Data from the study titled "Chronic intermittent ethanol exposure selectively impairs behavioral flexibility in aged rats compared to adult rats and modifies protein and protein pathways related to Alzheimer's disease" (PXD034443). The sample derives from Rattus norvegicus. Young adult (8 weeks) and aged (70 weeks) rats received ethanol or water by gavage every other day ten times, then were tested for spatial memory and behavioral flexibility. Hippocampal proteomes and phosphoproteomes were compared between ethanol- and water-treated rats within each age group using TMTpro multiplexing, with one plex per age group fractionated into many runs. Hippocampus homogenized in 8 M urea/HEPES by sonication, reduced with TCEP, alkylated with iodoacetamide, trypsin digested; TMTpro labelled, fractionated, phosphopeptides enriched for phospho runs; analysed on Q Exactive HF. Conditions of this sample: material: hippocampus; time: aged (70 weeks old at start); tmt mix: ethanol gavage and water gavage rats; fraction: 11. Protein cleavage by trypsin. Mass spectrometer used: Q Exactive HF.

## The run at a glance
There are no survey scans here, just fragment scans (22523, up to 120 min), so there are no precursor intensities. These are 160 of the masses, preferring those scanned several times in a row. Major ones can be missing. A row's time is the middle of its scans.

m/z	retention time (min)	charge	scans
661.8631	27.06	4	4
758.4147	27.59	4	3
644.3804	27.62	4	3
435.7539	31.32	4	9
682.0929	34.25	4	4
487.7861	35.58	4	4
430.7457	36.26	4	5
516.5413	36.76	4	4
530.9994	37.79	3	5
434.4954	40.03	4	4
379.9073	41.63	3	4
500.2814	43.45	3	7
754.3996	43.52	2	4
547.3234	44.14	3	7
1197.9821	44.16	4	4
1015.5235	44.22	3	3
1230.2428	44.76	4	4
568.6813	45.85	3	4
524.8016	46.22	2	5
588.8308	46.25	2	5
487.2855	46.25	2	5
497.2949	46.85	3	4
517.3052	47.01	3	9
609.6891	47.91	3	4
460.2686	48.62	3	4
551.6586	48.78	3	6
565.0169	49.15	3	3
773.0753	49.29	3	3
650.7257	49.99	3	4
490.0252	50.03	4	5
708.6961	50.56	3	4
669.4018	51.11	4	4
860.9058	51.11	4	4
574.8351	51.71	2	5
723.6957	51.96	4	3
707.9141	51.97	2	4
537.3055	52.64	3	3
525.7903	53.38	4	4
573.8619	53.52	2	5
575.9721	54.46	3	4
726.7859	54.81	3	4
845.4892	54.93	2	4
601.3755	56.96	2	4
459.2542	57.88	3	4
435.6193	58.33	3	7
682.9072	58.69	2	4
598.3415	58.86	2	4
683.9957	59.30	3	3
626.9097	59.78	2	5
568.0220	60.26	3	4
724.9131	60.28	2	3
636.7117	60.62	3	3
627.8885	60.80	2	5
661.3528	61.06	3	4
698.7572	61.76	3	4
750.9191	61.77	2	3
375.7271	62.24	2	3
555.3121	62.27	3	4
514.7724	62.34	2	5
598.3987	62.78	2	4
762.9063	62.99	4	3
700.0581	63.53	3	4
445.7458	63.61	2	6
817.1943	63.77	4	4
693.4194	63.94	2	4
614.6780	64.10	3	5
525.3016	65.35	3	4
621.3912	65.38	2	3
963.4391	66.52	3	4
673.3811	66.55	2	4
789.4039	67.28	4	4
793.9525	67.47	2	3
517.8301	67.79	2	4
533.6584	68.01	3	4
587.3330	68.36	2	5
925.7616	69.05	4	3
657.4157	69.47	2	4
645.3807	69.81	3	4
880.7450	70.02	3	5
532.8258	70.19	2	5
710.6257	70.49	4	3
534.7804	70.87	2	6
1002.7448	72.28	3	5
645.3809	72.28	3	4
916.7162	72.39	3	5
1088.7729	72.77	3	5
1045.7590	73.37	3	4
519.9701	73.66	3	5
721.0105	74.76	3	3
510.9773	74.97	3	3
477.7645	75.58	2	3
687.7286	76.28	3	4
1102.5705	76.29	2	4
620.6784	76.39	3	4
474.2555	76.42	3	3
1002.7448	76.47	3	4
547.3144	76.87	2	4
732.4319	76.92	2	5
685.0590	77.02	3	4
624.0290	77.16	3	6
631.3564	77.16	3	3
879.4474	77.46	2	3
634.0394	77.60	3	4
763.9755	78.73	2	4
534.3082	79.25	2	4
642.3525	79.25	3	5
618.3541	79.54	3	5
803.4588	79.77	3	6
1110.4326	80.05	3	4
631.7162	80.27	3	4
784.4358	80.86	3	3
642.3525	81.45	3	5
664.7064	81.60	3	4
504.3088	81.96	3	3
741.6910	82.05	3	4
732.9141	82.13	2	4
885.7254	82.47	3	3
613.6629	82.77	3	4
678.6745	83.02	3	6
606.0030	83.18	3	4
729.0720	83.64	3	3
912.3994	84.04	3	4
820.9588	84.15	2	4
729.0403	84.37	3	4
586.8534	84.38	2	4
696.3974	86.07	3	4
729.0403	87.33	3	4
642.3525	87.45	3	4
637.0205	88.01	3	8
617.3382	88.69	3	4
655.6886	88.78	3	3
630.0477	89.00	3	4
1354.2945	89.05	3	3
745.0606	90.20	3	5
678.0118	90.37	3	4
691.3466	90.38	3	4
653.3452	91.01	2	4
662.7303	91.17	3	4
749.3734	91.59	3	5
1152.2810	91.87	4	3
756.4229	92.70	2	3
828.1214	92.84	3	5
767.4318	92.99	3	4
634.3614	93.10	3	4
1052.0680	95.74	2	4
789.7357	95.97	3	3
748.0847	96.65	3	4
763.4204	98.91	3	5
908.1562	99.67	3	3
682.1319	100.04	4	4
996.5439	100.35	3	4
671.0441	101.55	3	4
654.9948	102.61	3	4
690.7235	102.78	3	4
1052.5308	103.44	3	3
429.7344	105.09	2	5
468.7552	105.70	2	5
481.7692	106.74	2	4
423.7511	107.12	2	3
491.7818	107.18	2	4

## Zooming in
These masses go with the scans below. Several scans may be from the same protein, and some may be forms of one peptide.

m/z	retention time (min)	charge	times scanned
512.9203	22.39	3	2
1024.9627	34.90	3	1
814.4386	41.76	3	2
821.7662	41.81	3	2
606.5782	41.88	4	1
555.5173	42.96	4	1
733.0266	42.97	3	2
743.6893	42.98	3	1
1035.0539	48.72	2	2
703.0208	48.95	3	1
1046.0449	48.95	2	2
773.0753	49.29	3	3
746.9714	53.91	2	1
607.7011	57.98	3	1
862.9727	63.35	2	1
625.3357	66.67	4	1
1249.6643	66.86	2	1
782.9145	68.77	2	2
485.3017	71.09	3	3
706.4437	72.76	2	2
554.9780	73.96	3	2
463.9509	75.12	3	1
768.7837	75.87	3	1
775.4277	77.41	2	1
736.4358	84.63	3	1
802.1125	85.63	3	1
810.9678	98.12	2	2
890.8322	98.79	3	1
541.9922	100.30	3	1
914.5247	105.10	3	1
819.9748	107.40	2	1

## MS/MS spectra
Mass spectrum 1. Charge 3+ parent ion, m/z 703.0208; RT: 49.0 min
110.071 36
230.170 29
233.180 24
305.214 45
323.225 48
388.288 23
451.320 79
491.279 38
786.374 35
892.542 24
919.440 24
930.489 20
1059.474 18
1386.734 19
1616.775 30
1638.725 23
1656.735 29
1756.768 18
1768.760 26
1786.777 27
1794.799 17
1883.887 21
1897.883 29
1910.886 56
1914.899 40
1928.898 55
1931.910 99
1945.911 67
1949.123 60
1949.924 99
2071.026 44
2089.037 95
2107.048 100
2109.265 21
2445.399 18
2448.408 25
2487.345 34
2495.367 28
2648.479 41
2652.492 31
Labelled peaks: nothing assigned
Top candidate: no reliable match

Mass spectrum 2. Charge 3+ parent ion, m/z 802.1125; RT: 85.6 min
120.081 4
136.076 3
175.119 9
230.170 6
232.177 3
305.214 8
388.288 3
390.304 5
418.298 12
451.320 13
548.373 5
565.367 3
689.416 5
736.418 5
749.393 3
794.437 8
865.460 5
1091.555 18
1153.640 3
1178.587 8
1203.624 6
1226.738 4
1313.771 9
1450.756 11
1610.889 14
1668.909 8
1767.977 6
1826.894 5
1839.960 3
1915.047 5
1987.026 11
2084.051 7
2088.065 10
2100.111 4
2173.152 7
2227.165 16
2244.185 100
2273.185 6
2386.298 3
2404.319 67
Labelled peaks:
p	2404.319
y9	1091.555
y11	1610.889
b1	418.298
y14	1987.026
b6	1313.771
y1	175.119
y10	1178.587
b9	1668.909
b4	794.437
whole tag	305.214
b10	1767.977
y6	736.418
a1	390.304
y7	865.460
b11	1915.047
imm F	120.081
b13-NH3	2100.111
b5	1226.738
y13	1839.960
b2	565.367
Top candidate: (+304.21)-IFNDK(+304.21)SPEEVFMAIR
Conf.: 99%
From: Neurofibromin (Nf1, P97526)

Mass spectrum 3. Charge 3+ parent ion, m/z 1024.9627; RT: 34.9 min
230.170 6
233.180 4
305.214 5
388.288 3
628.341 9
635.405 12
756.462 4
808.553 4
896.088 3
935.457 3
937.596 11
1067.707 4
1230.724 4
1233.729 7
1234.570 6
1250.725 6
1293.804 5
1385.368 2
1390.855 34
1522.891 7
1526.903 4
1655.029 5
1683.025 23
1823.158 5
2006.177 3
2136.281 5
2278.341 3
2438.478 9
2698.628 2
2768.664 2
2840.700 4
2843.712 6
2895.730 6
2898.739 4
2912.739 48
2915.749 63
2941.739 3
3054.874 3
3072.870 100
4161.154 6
Labelled peaks:
p	3072.870
y7	1390.855
b7	1683.025
y3	635.405
b3	937.596
b11	2438.478
b6	1250.725
y11	2136.281
a7	1655.029
y6	1293.804
y8	1823.158
whole tag	305.214
b2	808.553
int EK(+304.21)PP	756.462
y4	1067.707
b10	2006.177
Top candidate: (+304.21)-AK(+304.21)EPSEK(+304.21)PPEK(+304.21)PSK(+304.21)
Conf.: 99%
From: Microtubule-associated protein 1A (Map1a, P34926)

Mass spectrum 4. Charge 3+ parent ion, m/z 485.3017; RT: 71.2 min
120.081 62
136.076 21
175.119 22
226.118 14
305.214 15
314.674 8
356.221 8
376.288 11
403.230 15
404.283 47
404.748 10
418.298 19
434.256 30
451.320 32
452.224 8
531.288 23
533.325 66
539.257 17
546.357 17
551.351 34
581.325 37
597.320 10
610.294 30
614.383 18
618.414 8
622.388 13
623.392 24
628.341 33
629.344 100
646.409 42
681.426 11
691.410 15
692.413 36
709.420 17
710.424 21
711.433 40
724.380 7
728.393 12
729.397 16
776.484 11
Labelled peaks:
b2	533.325
b3	646.409
y3	711.433
y1	451.320
imm Y	136.076
b1	418.298
y2	614.383
whole tag	305.214
y4++	404.748
a3	618.414
y3++	356.221
Top candidate: (+304.21)-LDLPPYK(+304.21)
Conf.: 99%
From: NEDD4-like E3 ubiquitin-protein ligase WWP1 (Wwp1, F7FIK1)
Probable second peptide in the scan: (+304.21)-VFASLPQVER, 3+, precursor 483.95. Ions: y1 175.119, y3 403.230, y4 531.288, b2 551.351, b3 622.388, y5 628.341, b4 709.420

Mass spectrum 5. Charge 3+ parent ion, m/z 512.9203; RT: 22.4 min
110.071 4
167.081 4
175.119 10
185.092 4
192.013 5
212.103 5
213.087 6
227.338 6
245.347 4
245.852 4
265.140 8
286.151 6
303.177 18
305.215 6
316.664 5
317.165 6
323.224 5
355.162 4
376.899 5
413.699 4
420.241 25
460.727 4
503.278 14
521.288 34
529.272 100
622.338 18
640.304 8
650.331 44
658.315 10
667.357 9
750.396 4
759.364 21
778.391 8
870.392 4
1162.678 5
Labelled peaks:
y4	529.272
b3	650.331
b2	521.288
b1	420.241
y6	759.364
y2	303.177
a3	622.338
b2-H2O	503.278
y5	658.315
y1	175.119
b4	778.391
y5-H2O	640.304
y4++	265.140
whole tag	305.215
y2-NH3	286.151
y7-NH3	870.392
int PEQ	355.162
a4	750.396
Top candidate: (+304.21)-DTEQTEPEQR
Conf.: 99%
From: Microtubule-associated protein 1A (Map1a, P34926)

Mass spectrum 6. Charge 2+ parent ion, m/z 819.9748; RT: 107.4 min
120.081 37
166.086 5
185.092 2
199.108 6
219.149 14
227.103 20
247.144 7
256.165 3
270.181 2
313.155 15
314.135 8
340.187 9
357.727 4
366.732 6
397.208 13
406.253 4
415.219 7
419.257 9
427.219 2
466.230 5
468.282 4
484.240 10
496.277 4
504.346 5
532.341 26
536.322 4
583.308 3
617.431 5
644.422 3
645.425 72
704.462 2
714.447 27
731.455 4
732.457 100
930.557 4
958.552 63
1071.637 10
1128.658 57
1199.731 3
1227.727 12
Labelled peaks:
b4	732.457
b3	645.425
b6	958.552
b8	1128.658
imm F	120.081
b4-H2O	714.447
b2	532.341
int PE	227.103
y2	313.155
int VF-CO	219.149
int PELG	397.208
b9	1227.727
b7	1071.637
int PEL	340.187
b1	419.257
int SPE	314.135
int VF	247.144
int PE-CO	199.108
a3	617.431
a2	504.346
y1	166.086
a6	930.557
int PELGV	496.277
a9	1199.731
int GVV	256.165
a4	704.462
int LGV	270.181
int ISPE	427.219
int SP	185.092
Top candidate: (+304.21)-NLISPELGVVFF
Conf.: 99%
From: Microtubule-associated protein 1A (Map1a, P34926)

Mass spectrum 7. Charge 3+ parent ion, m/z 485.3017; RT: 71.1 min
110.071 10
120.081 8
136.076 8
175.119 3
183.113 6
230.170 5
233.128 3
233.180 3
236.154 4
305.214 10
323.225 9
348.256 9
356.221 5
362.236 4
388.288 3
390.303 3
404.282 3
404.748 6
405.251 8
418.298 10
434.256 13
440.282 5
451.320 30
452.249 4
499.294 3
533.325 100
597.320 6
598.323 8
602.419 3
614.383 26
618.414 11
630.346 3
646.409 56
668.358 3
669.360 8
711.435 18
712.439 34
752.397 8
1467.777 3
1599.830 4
Same precursor as scan 4 and at about the same time. The peaks in common include scan 4's b1, b2, b3, y1, y2, y3, y3++ and y4++.
Labelled peaks:
b2	533.325
b3	646.409
y1	451.320
y2	614.383
y3	711.435
a3	618.414
b1	418.298
whole tag	305.214
imm Y	136.076
y4++	404.748
y3++	356.221
a1	390.303
Top candidate: (+304.21)-LDLPPYK(+304.21)
Conf.: 99%
From: NEDD4-like E3 ubiquitin-protein ligase WWP1 (Wwp1, F7FIK1)

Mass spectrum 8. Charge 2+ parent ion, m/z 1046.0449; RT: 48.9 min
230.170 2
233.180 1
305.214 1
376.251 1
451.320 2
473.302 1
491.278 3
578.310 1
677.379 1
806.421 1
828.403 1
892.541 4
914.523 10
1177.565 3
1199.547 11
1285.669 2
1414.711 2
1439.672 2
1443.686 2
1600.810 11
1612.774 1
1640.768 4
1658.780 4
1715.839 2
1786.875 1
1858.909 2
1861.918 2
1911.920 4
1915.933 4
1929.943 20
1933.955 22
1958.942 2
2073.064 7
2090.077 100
Labelled peaks:
y12	1600.810
b8	1199.547
y6	892.541
b13	1640.768
b2	491.278
y1	451.320
y13	1715.839
y9	1285.669
y10	1414.711
whole tag	305.214
b5	806.421
b1	376.251
b4	677.379
b3	578.310
a13	1612.774
Top candidate: (+304.21)-ADSVEQQDGAALEK(+304.21) + a sodium ion in place of a proton (+21.982 Da) (site open)
Conf.: 90%
From: Microtubule-associated protein 1A (Map1a, P34926)

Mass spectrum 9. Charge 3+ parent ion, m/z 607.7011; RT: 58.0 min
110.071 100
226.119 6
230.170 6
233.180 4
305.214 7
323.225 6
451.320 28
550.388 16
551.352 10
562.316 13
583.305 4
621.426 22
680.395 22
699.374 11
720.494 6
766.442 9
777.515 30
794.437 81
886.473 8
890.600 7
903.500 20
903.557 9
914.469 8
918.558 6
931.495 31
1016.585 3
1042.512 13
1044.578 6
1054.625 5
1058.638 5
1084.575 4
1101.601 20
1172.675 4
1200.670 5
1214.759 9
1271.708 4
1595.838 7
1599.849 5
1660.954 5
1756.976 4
Labelled peaks:
imm H	110.071
b4	794.437
b5	931.495
y5	777.515
y1	451.320
y3	621.426
b3	680.395
b7	1101.601
a5	903.500
y2	550.388
b2	551.352
a4	766.442
b5-NH3	914.469
whole tag	305.214
y6	890.600
b6	1044.578
y4	720.494
b8	1200.670
a8	1172.675
b7-NH3	1084.575
b9	1271.708
a6	1016.585
Top candidate: (+304.21)-FVENHLGVAVK(+304.21)
Conf.: 99%
From: Adenylosuccinate synthetase isozyme 1 (Adss1, M0R629)

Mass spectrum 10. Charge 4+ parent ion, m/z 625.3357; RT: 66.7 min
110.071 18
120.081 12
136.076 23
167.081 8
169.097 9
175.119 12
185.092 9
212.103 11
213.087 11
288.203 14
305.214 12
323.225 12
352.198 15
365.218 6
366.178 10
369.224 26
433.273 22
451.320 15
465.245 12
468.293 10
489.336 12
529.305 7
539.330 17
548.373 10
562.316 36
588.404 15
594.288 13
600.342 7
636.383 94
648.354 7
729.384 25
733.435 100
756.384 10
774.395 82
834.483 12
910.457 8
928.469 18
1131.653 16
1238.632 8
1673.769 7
Labelled peaks:
y7	733.435
y6	636.383
b4	774.395
b2	562.316
y3	369.224
b1	433.273
b6	928.469
y5	539.330
y11	1131.653
y3-NH3	352.198
int PGPNVE	594.288
y8	834.483
int PGPNV	465.245
whole tag	305.214
y1	175.119
int PD	213.087
int PN	212.103
int PGPN	366.178
b4-H2O	756.384
y4	468.293
int PA	169.097
int PS	185.092
b6-H2O	910.457
b9	1238.632
int PS-H2O	167.081
int PPAV	365.218
Top candidate: (+304.21)-QEPDPGPNVEPSITPPAVPPR
Conf.: 99%
From: Microtubule-associated protein 1A (Map1a, P34926)

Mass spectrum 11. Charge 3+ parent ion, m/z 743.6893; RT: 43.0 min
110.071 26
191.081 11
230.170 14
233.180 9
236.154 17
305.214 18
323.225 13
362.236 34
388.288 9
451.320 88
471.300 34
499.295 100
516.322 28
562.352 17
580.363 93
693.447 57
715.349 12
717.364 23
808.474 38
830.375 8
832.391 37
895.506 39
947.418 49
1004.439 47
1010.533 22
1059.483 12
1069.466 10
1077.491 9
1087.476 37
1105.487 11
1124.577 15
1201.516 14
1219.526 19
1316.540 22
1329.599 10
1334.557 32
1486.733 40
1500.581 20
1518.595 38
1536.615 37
Labelled peaks:
b2	499.295
y2	580.363
y1	451.320
y3	693.447
b5	947.418
b6	1004.439
y5	895.506
y4	808.474
b11-H2O	1518.595
b11	1536.615
b4	832.391
b7-H2O	1087.476
a2	471.300
b1	362.236
b9	1334.557
imm H	110.071
b3	717.364
y6	1010.533
b9-H2O	1316.540
b8	1219.526
whole tag	305.214
y2-H2O	562.352
y7	1124.577
b8-H2O	1201.516
b7	1105.487
a7	1077.491
Top candidate: (+304.21)-GHW(+31.99)DDGTNDSDLEK(+304.21)
Conf.: 90%
From: Microtubule-associated protein 1A (Map1a, P34926)

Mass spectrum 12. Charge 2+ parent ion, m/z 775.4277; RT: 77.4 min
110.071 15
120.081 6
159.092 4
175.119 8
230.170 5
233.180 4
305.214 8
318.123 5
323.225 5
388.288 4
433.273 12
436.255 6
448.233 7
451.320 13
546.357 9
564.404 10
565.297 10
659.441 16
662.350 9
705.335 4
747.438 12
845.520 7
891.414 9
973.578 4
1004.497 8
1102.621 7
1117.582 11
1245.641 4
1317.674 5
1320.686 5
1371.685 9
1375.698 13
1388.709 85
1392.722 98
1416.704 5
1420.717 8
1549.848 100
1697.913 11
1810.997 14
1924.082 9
Labelled peaks:
p	1549.848
b3	659.441
b1	433.273
y8	1117.582
y6	891.414
b2	546.357
y1	175.119
whole tag	305.214
y7	1004.497
b4	845.520
y3	448.233
b6	1102.621
y2-NH3	318.123
imm W	159.092
y5	705.335
b5	973.578
Top candidate: (+304.21)-QLLWQELC(+57.02)R
Conf.: 99%
From: Proline dehydrogenase (Prodh, F1MAR6)

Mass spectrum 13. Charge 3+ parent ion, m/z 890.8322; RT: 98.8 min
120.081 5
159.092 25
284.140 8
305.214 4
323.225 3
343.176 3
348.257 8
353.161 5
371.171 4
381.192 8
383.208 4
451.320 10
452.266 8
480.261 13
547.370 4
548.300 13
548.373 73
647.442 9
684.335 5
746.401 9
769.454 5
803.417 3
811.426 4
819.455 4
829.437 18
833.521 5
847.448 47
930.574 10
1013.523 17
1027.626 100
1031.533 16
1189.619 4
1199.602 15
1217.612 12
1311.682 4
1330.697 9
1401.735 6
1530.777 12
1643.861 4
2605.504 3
Labelled peaks:
y6	1027.626
y2	548.373
b5	847.448
imm W	159.092
b5-H2O	829.437
b7-H2O	1013.523
b7	1031.533
b8-H2O	1199.602
b2	548.300
int PPWV	480.261
b11	1530.777
b8	1217.612
y5	930.574
y1	451.320
y3	647.442
b9	1330.697
b4	746.401
int PPW	381.192
int PW	284.140
b10	1401.735
y4	833.521
int PSW-H2O	353.161
int PSWLAE	684.335
a8	1189.619
int PSW	371.171
whole tag	305.214
int PWV	383.208
a5	819.455
b12	1643.861
Top candidate: (+304.21)-NEPTTPSWLAEIPPWVPK(+304.21)
Conf.: 99%
From: Microtubule-associated protein 1A (Map1a, P34926)

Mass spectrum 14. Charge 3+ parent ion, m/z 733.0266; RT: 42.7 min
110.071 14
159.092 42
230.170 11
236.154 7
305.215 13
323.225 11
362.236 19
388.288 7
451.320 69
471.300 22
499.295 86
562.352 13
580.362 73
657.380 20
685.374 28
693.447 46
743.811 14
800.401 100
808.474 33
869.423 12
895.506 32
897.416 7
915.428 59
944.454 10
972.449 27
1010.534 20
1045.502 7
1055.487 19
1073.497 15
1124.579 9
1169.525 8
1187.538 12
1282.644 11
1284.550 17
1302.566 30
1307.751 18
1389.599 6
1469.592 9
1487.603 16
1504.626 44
Against scan 11, the neutral mass is about 31.99 Da lighter. Shared peaks include that scan's b2, y1, y2, y3, y4, y5, y6 and y7. Shifted by that mass: that scan's b3 to 685.374, b4 to 800.401, b5 to 915.428, b6 to 972.449, b7 to 1073.497.
Labelled peaks:
b4	800.401
b2	499.295
y2	580.362
y1	451.320
b5	915.428
y3	693.447
b11	1504.626
imm W	159.092
y4	808.474
y5	895.506
b9	1302.566
b3	685.374
b6	972.449
a2	471.300
a3	657.380
y6	1010.534
b1	362.236
b7-H2O	1055.487
b9-H2O	1284.550
b11-NH3	1487.603
b7	1073.497
imm H	110.071
b11-H2O++	743.811
y2-H2O	562.352
whole tag	305.215
b8	1187.538
y9	1282.644
a6	944.454
y7	1124.579
b8-H2O	1169.525
a7	1045.502
b5-H2O	897.416
b10	1389.599
Top candidate: (+304.21)-GHWDDGTNDSDLEK(+304.21)
Conf.: 99%
From: Microtubule-associated protein 1A (Map1a, P34926)

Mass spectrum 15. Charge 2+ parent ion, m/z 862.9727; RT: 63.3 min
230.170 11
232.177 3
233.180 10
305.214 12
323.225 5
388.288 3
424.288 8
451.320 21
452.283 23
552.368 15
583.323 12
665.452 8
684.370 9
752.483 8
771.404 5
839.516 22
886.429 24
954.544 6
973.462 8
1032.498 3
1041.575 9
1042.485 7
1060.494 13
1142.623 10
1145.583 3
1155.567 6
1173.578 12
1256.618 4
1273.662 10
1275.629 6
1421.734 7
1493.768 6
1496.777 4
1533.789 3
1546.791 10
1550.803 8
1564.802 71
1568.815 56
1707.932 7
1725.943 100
Labelled peaks:
b5	886.429
b1	452.283
y5	839.516
y1	451.320
y2	552.368
b7	1060.494
b2	583.323
whole tag	305.214
b8	1173.578
y9	1273.662
y8	1142.623
y7	1041.575
b3	684.370
a1	424.288
b6	973.462
y4	752.483
y3	665.452
b7-H2O	1042.485
y6	954.544
b8-H2O	1155.567
b4	771.404
b9-H2O	1256.618
a8	1145.583
a7	1032.498
Top candidate: (+304.21)-FMTSDSSLTK(+304.21)
Conf.: 99%
From: Microtubule-associated protein 1A (Map1a, P34926)

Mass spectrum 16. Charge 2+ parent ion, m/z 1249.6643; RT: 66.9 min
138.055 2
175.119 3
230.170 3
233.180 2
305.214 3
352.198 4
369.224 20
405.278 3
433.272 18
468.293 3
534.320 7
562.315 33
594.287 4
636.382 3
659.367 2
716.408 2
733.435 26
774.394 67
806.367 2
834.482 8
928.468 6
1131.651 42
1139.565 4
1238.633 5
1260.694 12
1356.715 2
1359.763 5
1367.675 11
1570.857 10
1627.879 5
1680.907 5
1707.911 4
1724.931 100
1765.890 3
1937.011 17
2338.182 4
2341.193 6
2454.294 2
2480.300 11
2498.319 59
The same neutral mass as scan 10, at another charge and at about the same time. Recurring here: scan 10's b9, y1, y3, y4, y6, y7, y8 and y11.
Labelled peaks:
y17	1724.931
b4	774.394
p	2498.319
y11	1131.651
b2	562.315
y7	733.435
y3	369.224
b1	433.272
y19	1937.011
y12	1260.694
b10	1367.675
y15	1570.857
y8	834.482
a2	534.320
b6	928.468
y13	1359.763
b9	1238.633
y16	1627.879
y3-NH3	352.198
y17-NH3	1707.911
b8	1139.565
int PGPNVE	594.287
b14	1765.890
a1	405.278
whole tag	305.214
y6	636.382
y1	175.119
y4	468.293
y7-NH3	716.408
b3	659.367
Top candidate: (+304.21)-QEPDPGPNVEPSITPPAVPPR
Conf.: 99%
From: Microtubule-associated protein 1A (Map1a, P34926)

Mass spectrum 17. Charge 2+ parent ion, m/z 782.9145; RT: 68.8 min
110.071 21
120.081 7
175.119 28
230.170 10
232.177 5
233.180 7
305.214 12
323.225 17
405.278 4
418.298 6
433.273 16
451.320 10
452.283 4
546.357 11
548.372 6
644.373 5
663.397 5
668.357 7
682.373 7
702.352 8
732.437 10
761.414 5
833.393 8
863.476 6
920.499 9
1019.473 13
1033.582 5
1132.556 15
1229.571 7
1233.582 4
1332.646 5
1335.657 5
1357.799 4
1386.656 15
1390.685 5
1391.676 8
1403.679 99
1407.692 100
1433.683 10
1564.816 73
Labelled peaks:
p	1564.816
y1	175.119
b1	433.273
y9	1132.556
y8	1019.473
whole tag	305.214
b2	546.357
b3	732.437
b5	920.499
y7	833.393
y6	702.352
b4	863.476
b6	1033.582
a1	405.278
Top candidate: (+304.21)-QLWMGLQNDR
Conf.: 99%
From: Autophagy protein 5 (Atg5, Q3MQ06)

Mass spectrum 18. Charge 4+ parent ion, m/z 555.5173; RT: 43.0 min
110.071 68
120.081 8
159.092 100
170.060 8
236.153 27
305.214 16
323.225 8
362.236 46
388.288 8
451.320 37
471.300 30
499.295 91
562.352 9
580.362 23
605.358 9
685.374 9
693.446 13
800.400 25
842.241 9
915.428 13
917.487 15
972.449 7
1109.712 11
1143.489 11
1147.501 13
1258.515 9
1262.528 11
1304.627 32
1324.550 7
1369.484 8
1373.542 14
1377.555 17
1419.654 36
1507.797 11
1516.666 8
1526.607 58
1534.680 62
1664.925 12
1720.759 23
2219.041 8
Relative to scan 14, this peptide measures about 21.98 Da heavier. Recurring here: scan 14's b2, b3, b4, b5, b6, y1, y2 and y3. Shifted by that mass: scan 14's b9 to 1324.550, b11 to 1526.607, y9 to 1304.627.
Labelled peaks:
imm W	159.092
b2	499.295
imm H	110.071
y11	1534.680
b11	1526.607
b1	362.236
y1	451.320
y10	1419.654
y9	1304.627
a2	471.300
b4	800.400
y12	1720.759
y2	580.362
whole tag	305.214
b5	915.428
y3	693.446
y2-H2O	562.352
b3	685.374
p	2219.041
y11-H2O	1516.666
b9	1324.550
b6	972.449
Top candidate: (+304.21)-GHWDDGTNDSDLEK(+304.21) with a sodium ion in place of a proton (+21.982 Da) (unlocalised)
Conf.: 90%
From: Microtubule-associated protein 1A (Map1a, P34926)

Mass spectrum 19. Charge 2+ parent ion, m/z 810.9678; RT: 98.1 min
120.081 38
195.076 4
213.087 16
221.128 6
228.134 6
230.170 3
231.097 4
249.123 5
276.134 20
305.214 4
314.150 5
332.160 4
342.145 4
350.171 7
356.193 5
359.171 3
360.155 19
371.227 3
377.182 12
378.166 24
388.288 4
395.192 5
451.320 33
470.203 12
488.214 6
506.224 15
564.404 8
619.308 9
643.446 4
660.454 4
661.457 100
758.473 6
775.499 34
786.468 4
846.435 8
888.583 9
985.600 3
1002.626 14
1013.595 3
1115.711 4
Labelled peaks:
y3	661.457
imm F	120.081
y4	775.499
y1	451.320
b3	378.166
int FQ	276.134
b3-H2O	360.155
b2-H2O	213.087
b4	506.224
y6	1002.626
int TFQ	377.182
b5	619.308
y5	888.583
y2	564.404
b7	846.435
a3	350.171
b4-H2O	488.214
int IN	228.134
int TF-CO	221.128
y4-NH3	758.473
int TF	249.123
int QIN	356.193
y7	1115.711
whole tag	305.214
b2	231.097
y3-H2O	643.446
y6-NH3	985.600
int TFQ-H2O	359.171
Top candidate: (+42.01)-STFQINLNPLK(+304.21)
Conf.: 99%
From: Synaptophysin-like protein, isoform CRA_b (Sypl, A6HB72)

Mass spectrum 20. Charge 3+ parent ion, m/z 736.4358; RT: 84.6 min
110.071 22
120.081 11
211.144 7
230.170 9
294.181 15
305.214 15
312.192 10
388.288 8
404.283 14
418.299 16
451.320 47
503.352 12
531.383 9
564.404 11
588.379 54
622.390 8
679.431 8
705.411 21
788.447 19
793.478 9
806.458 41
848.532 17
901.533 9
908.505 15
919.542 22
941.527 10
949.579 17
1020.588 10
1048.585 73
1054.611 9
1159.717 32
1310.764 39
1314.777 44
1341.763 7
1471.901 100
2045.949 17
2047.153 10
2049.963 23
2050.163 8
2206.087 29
Labelled peaks:
b7	1048.585
y2	588.379
y1	451.320
b5	806.458
y7	1159.717
b6	919.542
imm H	110.071
b4	705.411
b5-H2O	788.447
y4	848.532
y5	949.579
whole tag	305.214
int PLT-H2O	294.181
b1	404.283
b2	503.352
imm F	120.081
a7	1020.588
int PLT	312.192
b6-H2O	901.533
b10-H2O	1341.763
int PL	211.144
Top candidate: (+304.21)-VVSN(+0.98)TIEPLTLFHK(+304.21)
Conf.: 95%
From: Microtubule-associated protein 1A (Map1a, P34926)

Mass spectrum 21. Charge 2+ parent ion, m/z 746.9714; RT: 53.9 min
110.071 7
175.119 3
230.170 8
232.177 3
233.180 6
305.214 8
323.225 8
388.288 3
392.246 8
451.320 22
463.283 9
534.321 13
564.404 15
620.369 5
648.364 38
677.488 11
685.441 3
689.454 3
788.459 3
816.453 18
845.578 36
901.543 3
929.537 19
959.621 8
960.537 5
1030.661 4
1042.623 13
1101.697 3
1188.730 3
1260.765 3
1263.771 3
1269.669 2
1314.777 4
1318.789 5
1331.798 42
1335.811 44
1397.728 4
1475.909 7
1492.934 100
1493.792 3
Labelled peaks:
p	1492.934
b4	648.364
y5	845.578
y1	451.320
b7	929.537
b6	816.453
y2	564.404
b8	1042.623
b3	534.321
y3	677.488
b2	463.283
whole tag	305.214
b1	392.246
y6	959.621
a4	620.369
y7	1030.661
y8	1101.697
a6	788.459
a7	901.543
Top candidate: (+304.21)-SAANPALLK(+304.21)
Conf.: 99%
From: Nuclear pore complex protein Nup88 (Nup88, O08658)

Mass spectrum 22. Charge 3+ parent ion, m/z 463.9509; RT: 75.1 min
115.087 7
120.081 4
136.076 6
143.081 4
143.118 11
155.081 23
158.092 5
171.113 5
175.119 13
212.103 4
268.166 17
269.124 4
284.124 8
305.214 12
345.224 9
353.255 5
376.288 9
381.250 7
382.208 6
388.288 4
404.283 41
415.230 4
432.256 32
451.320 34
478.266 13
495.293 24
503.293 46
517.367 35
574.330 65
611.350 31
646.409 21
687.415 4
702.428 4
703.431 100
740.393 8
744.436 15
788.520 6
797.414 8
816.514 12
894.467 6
Labelled peaks:
b4	703.431
y6	574.330
y5	503.293
b1	404.283
b2	517.367
y4	432.256
b3	646.409
y8	744.436
y1	175.119
b5	816.514
whole tag	305.214
int GL-CO	143.118
a1	376.288
y3	345.224
int AA-CO	115.087
a5	788.520
int GL	171.113
y1-NH3	158.092
y7	687.415
int AA	143.081
y4-NH3	415.230
Top candidate: (+304.21)-VLEGLAASGLR
Conf.: 99%
From: tRNA (guanine(26)-N(2))-dimethyltransferase (Trmt1, A0A140UHW6)

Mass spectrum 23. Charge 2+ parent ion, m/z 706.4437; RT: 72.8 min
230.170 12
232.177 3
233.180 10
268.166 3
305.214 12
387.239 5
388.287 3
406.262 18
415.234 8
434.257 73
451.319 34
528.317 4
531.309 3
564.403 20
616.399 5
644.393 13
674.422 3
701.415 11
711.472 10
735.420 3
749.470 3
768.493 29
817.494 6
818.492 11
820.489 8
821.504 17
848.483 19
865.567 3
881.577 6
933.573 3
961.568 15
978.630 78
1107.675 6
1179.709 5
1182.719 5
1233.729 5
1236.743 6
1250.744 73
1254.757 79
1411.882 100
Labelled peaks:
p	1411.882
y6	978.630
b1	434.257
y1	451.319
y4	768.493
y2	564.403
b5	848.483
a1	406.262
b6	961.568
b3	644.393
whole tag	305.214
b4	701.415
y3	711.472
a5	820.489
int PLGF	415.234
y5	881.577
a3	616.399
int PLGFI	528.317
b2	531.309
int PLG	268.166
a6	933.573
Top candidate: (+304.21)-EPLGFIK(+304.21)
Conf.: 99%
From: Synaptophysin-like protein, isoform CRA_b (Sypl, A6HB72)

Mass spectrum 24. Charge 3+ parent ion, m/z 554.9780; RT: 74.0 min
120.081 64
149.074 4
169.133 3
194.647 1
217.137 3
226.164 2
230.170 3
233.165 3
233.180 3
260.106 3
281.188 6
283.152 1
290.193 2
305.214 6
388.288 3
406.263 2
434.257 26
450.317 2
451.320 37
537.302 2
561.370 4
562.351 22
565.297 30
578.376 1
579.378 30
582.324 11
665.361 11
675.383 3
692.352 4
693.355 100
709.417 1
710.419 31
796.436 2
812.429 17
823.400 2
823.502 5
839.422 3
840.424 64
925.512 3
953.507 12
Labelled peaks:
b3	693.355
imm F	120.081
b4	840.424
y1	451.320
y3	710.419
y2	579.378
b2	565.297
b1	434.257
y2-NH3	562.351
a4	812.429
b5	953.507
a3	665.361
whole tag	305.214
y4	823.502
y2-H2O	561.370
int MQ	260.106
a5	925.512
a2	537.302
b4-NH3	823.400
y2++	290.193
a1	406.263
y1++	226.164
Top candidate: (+304.21)-EMQFLMQK(+304.21)
Conf.: 99%
From: Microtubule-associated protein 1A (Map1a, P34926)

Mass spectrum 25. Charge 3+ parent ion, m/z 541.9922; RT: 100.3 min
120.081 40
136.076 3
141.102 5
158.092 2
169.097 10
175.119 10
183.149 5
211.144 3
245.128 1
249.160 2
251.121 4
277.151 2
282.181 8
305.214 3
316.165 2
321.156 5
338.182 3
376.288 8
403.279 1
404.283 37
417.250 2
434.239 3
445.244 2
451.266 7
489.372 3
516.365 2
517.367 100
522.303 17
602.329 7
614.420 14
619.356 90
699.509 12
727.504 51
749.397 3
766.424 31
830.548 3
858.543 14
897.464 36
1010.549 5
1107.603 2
Labelled peaks:
b2	517.367
y5	619.356
b4	727.504
imm F	120.081
b1	404.283
y7	897.464
y6	766.424
y4	522.303
b5	858.543
b3	614.420
a4	699.509
int PA	169.097
y1	175.119
int PAL	282.181
a1	376.288
y3	451.266
y5-NH3	602.329
y2-NH3	321.156
int PA-CO	141.102
y8	1010.549
int LP-CO	183.149
whole tag	305.214
y3-NH3	434.239
a5	830.548
a2	489.372
y2	338.182
imm Y	136.076
int LP	211.144
y6-NH3	749.397
int FPA	316.165
y1-NH3	158.092
y9	1107.603
int PALY	445.244
int FP	245.128
Top candidate: (+304.21)-VLPIMFPALYR
Conf.: 99%
From: Serine/threonine-protein phosphatase 2A 56 kDa regulatory subunit (Ppp2r5d, A0A8I6A6K6)

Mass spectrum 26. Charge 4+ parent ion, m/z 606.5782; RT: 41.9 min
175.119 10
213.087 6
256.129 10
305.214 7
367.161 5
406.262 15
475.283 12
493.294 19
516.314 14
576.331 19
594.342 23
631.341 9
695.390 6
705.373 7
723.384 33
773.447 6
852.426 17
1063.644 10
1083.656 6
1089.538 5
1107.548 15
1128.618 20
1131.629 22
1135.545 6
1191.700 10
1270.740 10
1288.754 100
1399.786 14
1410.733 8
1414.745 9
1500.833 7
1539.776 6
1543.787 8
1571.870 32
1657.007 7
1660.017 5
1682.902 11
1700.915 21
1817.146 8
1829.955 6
Labelled peaks:
y8	1288.754
b4	723.384
y11	1571.870
b3	594.342
y12	1700.915
b2	493.294
b3-H2O	576.331
b5	852.426
a8	1107.548
b1	406.262
y9-H2O	1399.786
y4	516.314
b2-H2O	475.283
y12-H2O	1682.902
y6	1063.644
y7	1191.700
y1	175.119
y8-H2O	1270.740
y5	631.341
whole tag	305.214
b4-H2O	705.373
y10	1500.833
y13	1829.955
a4	695.390
int T(-18.01)E	213.087
int PQK(+304.21)D	773.447
b8	1135.545
Top candidate: (+304.21)-TSTEEAT(-18.01)EPQK(+304.21)DEVLR
Conf.: 50%
Alternative assignments: (+304.21)-TSTEEATE(-18.01)PQK(+304.21)DEVLR - 40%
The peaks do not settle the modification site.
From: Microtubule-associated protein 1A (Map1a, P34926)

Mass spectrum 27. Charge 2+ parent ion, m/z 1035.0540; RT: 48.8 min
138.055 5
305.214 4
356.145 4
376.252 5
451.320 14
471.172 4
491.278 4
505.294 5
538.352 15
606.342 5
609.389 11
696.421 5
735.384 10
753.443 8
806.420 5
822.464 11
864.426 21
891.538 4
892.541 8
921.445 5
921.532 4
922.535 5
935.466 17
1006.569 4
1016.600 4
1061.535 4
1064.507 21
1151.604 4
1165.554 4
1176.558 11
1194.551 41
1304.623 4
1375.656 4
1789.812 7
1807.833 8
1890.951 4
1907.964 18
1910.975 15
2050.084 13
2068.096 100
Compared with scan 8, the neutral mass is about 21.98 Da lighter. Recurring here: that scan's b1, b2, b5, y1 and y6.
Labelled peaks:
y1	451.320
y6	892.541
b1	376.252
b5	806.420
b2	491.278
whole tag	305.214
Top candidate: (+304.21)-ADSVEQQDGAALEK(+304.21)
Conf.: 90%
From: Microtubule-associated protein 1A (Map1a, P34926)

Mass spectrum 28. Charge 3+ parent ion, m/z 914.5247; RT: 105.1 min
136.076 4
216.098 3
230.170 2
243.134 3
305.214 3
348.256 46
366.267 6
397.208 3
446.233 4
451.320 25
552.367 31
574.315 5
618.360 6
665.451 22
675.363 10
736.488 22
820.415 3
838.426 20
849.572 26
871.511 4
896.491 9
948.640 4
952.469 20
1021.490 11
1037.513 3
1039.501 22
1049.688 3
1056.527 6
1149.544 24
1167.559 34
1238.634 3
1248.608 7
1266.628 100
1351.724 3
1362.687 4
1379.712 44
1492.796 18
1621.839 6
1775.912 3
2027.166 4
Labelled peaks:
b9	1266.628
b10	1379.712
b8	1167.559
y2	552.367
y5	849.572
y1	451.320
b8-H2O	1149.544
y3	665.451
y4	736.488
b7	1039.501
b6	952.469
b5	838.426
b11	1492.796
b7-H2O	1021.490
b4	675.363
b9-H2O	1248.608
b12	1621.839
b3	574.315
b10-NH3	1362.687
imm Y	136.076
y6	948.640
b5-H2O	820.415
y7	1049.688
a9	1238.634
b14-H2O	1775.912
whole tag	305.214
int IE	243.134
int SQ	216.098
a10	1351.724
Top candidate: (+304.21)-GPDTYNSQVLIEATVIALTK(+304.21)
Conf.: 99%
From: Neurofibromin (Nf1, P97526)

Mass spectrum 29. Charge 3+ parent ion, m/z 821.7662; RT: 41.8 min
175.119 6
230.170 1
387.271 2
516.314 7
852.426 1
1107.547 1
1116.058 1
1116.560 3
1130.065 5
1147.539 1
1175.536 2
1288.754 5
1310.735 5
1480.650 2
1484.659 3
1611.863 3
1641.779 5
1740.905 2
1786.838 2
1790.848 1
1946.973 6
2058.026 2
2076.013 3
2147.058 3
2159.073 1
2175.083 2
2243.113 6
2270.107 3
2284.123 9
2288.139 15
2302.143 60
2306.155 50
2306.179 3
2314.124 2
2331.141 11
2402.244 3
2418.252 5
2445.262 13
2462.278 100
Labelled peaks:
y4	516.314
y1	175.119
y8	1288.754
y11	1611.863
b8	1175.536
y12	1740.905
y15	2058.026
y3	387.271
b14-NH3	2159.073
b5	852.426
a8	1147.539
Top candidate: (+304.21)-TSTEEATEPQK(+304.21)DEVLR plus a sodium ion in place of a proton (+21.982 Da), site not determined
Conf.: 40%
From: Microtubule-associated protein 1A (Map1a, P34926), if the peptide is right

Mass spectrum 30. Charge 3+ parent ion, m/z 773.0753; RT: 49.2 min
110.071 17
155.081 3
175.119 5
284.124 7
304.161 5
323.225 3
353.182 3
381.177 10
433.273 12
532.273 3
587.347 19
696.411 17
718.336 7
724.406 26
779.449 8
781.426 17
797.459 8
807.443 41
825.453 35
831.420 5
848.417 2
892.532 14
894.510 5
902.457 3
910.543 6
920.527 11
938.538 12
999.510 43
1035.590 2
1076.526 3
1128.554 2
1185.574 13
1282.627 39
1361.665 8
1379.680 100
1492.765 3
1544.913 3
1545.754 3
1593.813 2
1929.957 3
Labelled peaks:
y13	1379.680
y9	999.510
b6-H2O	807.443
y12	1282.627
b6	825.453
b5	724.406
b4	587.347
a5	696.411
imm H	110.071
y11	1185.574
b2	433.273
b7	938.538
b7-H2O	920.527
int PPGE	381.177
y13-H2O	1361.665
a6	797.459
y6	718.336
int PGE	284.124
a7	910.543
y2	304.161
y7	831.420
y1	175.119
y14	1492.765
y8	902.457
y4	532.273
int PG	155.081
y10	1128.554
b8	1035.590
y15	1593.813
Top candidate: (+304.21)-GAPGHTLPPGEPALGEVEER
Conf.: 99%
From: Microtubule-associated protein 1A (Map1a, P34926)

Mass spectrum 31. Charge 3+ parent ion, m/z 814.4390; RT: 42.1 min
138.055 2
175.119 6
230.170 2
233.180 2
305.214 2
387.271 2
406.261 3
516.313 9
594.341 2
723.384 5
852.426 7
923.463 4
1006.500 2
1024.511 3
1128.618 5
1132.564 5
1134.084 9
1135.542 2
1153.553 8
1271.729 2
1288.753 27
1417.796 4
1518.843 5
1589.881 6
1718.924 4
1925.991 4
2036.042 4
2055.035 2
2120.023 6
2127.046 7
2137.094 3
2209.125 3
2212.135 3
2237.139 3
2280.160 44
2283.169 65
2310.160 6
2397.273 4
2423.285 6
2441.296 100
Labelled peaks:
p	2441.296
y8	1288.753
y4	516.313
b8	1153.553
b5	852.426
y1	175.119
y11	1589.881
b4	723.384
y10	1518.843
y15	2036.042
b12	1925.991
b6	923.463
y12	1718.924
y9	1417.796
b14-NH3	2137.094
b7	1024.511
b1	406.261
b8-H2O	1135.542
b13	2055.035
b3	594.341
y8-NH3	1271.729
b7-H2O	1006.500
whole tag	305.214
y3	387.271
Top candidate: (+304.21)-TSTEEATEPQK(+304.21)DEVLR
Conf.: 99%
From: Microtubule-associated protein 1A (Map1a, P34926)

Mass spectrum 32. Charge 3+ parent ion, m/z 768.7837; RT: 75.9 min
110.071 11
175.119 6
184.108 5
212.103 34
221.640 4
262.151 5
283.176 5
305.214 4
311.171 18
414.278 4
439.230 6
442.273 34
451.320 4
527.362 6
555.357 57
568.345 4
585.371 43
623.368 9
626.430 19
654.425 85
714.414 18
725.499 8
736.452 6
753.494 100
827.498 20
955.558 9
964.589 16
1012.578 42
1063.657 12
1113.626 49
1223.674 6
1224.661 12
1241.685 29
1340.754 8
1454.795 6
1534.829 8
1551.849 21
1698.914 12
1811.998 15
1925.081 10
Labelled peaks:
b4	753.494
b3	654.425
b2	555.357
y10	1113.626
y5	585.371
y9	1012.578
int PN	212.103
b1	442.273
y11	1241.685
y14	1551.849
y7	827.498
a3	626.430
int VPN	311.171
y6	714.414
b6	964.589
y11-NH3	1224.661
b7	1063.657
imm H	110.071
y8	955.558
a4	725.499
y12	1340.754
y14-NH3	1534.829
int PNVQ	439.230
y11-H2O	1223.674
y1	175.119
y13	1454.795
a2	527.362
y2	262.151
int PN-CO	184.108
y5-NH3	568.345
b1++	221.640
a1	414.278
whole tag	305.214
Top candidate: (+304.21)-HLVVPNVQTGQLEPLLSR
Conf.: 99%
From: Proline dehydrogenase (Prodh, F1MAR6)

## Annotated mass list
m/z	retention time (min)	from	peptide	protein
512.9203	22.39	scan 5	(+304.21)-DTEQTEPEQR	Map1a
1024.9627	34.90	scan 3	(+304.21)-AK(+304.21)EPSEK(+304.21)PPEK(+304.21)PSK(+304.21)	Map1a
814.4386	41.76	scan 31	(+304.21)-TSTEEATEPQK(+304.21)DEVLR	Map1a
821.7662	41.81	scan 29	(+304.21)-TSTEEATEPQK(+304.21)DEVLR, carrying a sodium ion in place of a proton (+21.982 Da) at an undetermined site (only a guess)	Map1a, if the peptide is right
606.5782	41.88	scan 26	(+304.21)-TSTEEAT(-18.01)EPQK(+304.21)DEVLR (site uncertain)	Map1a
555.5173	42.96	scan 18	(+304.21)-GHWDDGTNDSDLEK(+304.21) with a sodium ion in place of a proton (+21.982 Da) (unlocalised)	Map1a
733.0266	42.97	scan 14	(+304.21)-GHWDDGTNDSDLEK(+304.21)	Map1a
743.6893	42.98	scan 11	(+304.21)-GHW(+31.99)DDGTNDSDLEK(+304.21)	Map1a
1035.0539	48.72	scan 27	(+304.21)-ADSVEQQDGAALEK(+304.21)	Map1a
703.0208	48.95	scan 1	unassigned	-
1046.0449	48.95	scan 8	(+304.21)-ADSVEQQDGAALEK(+304.21) plus a sodium ion in place of a proton (+21.982 Da), site not determined	Map1a
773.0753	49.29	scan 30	(+304.21)-GAPGHTLPPGEPALGEVEER	Map1a
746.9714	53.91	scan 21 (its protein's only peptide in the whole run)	(+304.21)-SAANPALLK(+304.21)	Nup88 (rests on one peptide)
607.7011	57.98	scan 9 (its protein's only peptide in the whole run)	(+304.21)-FVENHLGVAVK(+304.21)	Adss1 (rests on one peptide)
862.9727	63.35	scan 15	(+304.21)-FMTSDSSLTK(+304.21)	Map1a
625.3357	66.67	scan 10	(+304.21)-QEPDPGPNVEPSITPPAVPPR	Map1a
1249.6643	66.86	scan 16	(+304.21)-QEPDPGPNVEPSITPPAVPPR	Map1a
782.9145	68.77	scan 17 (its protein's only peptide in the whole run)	(+304.21)-QLWMGLQNDR	Atg5 (rests on one peptide)
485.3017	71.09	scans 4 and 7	(+304.21)-LDLPPYK(+304.21)	Wwp1
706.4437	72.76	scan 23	(+304.21)-EPLGFIK(+304.21)	Sypl
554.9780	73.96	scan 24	(+304.21)-EMQFLMQK(+304.21)	Map1a
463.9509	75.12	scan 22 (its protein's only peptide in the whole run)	(+304.21)-VLEGLAASGLR	Trmt1 (rests on one peptide)
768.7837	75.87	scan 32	(+304.21)-HLVVPNVQTGQLEPLLSR	Prodh
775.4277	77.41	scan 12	(+304.21)-QLLWQELC(+57.02)R	Prodh
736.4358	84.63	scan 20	(+304.21)-VVSN(+0.98)TIEPLTLFHK(+304.21)	Map1a
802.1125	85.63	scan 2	(+304.21)-IFNDK(+304.21)SPEEVFMAIR	Nf1
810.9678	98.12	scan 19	(+42.01)-STFQINLNPLK(+304.21)	Sypl
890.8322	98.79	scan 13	(+304.21)-NEPTTPSWLAEIPPWVPK(+304.21)	Map1a
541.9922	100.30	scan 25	(+304.21)-VLPIMFPALYR	Ppp2r5d
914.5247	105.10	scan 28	(+304.21)-GPDTYNSQVLIEATVIALTK(+304.21)	Nf1
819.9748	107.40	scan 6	(+304.21)-NLISPELGVVFF	Map1a

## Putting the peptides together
- Scans 2 and 28: 2 peptides of Neurofibromin (Nf1, P97526). These scans cover residues 2262-2281 and 2331-2345 of its 2820 residues.
- Scans 3, 5, 6, 8, 10, 11, 13, 14, 15, 16, 18, 20, 24, 26, 27, 30 and 31: 12 peptides of Microtubule-associated protein 1A (Map1a, P34926). These scans cover residues 126-137, 179-192, 211-218, 363-376, 958-977, 1112-1127, 1291-1300, 1572-1585, 1797-1814, 1911-1920, 2013-2033 and 2068-2081 of its 2774 residues. Scan 29 may belong here too.
- Scans 12 and 32: 2 peptides of Proline dehydrogenase (Prodh, F1MAR6). These scans cover residues 356-373 and 606-614 of its 626 residues.
- Scans 19 and 23: 2 peptides of Synaptophysin-like protein, isoform CRA_b (Sypl, A6HB72). These scans cover residues 2-19 of its 214 residues.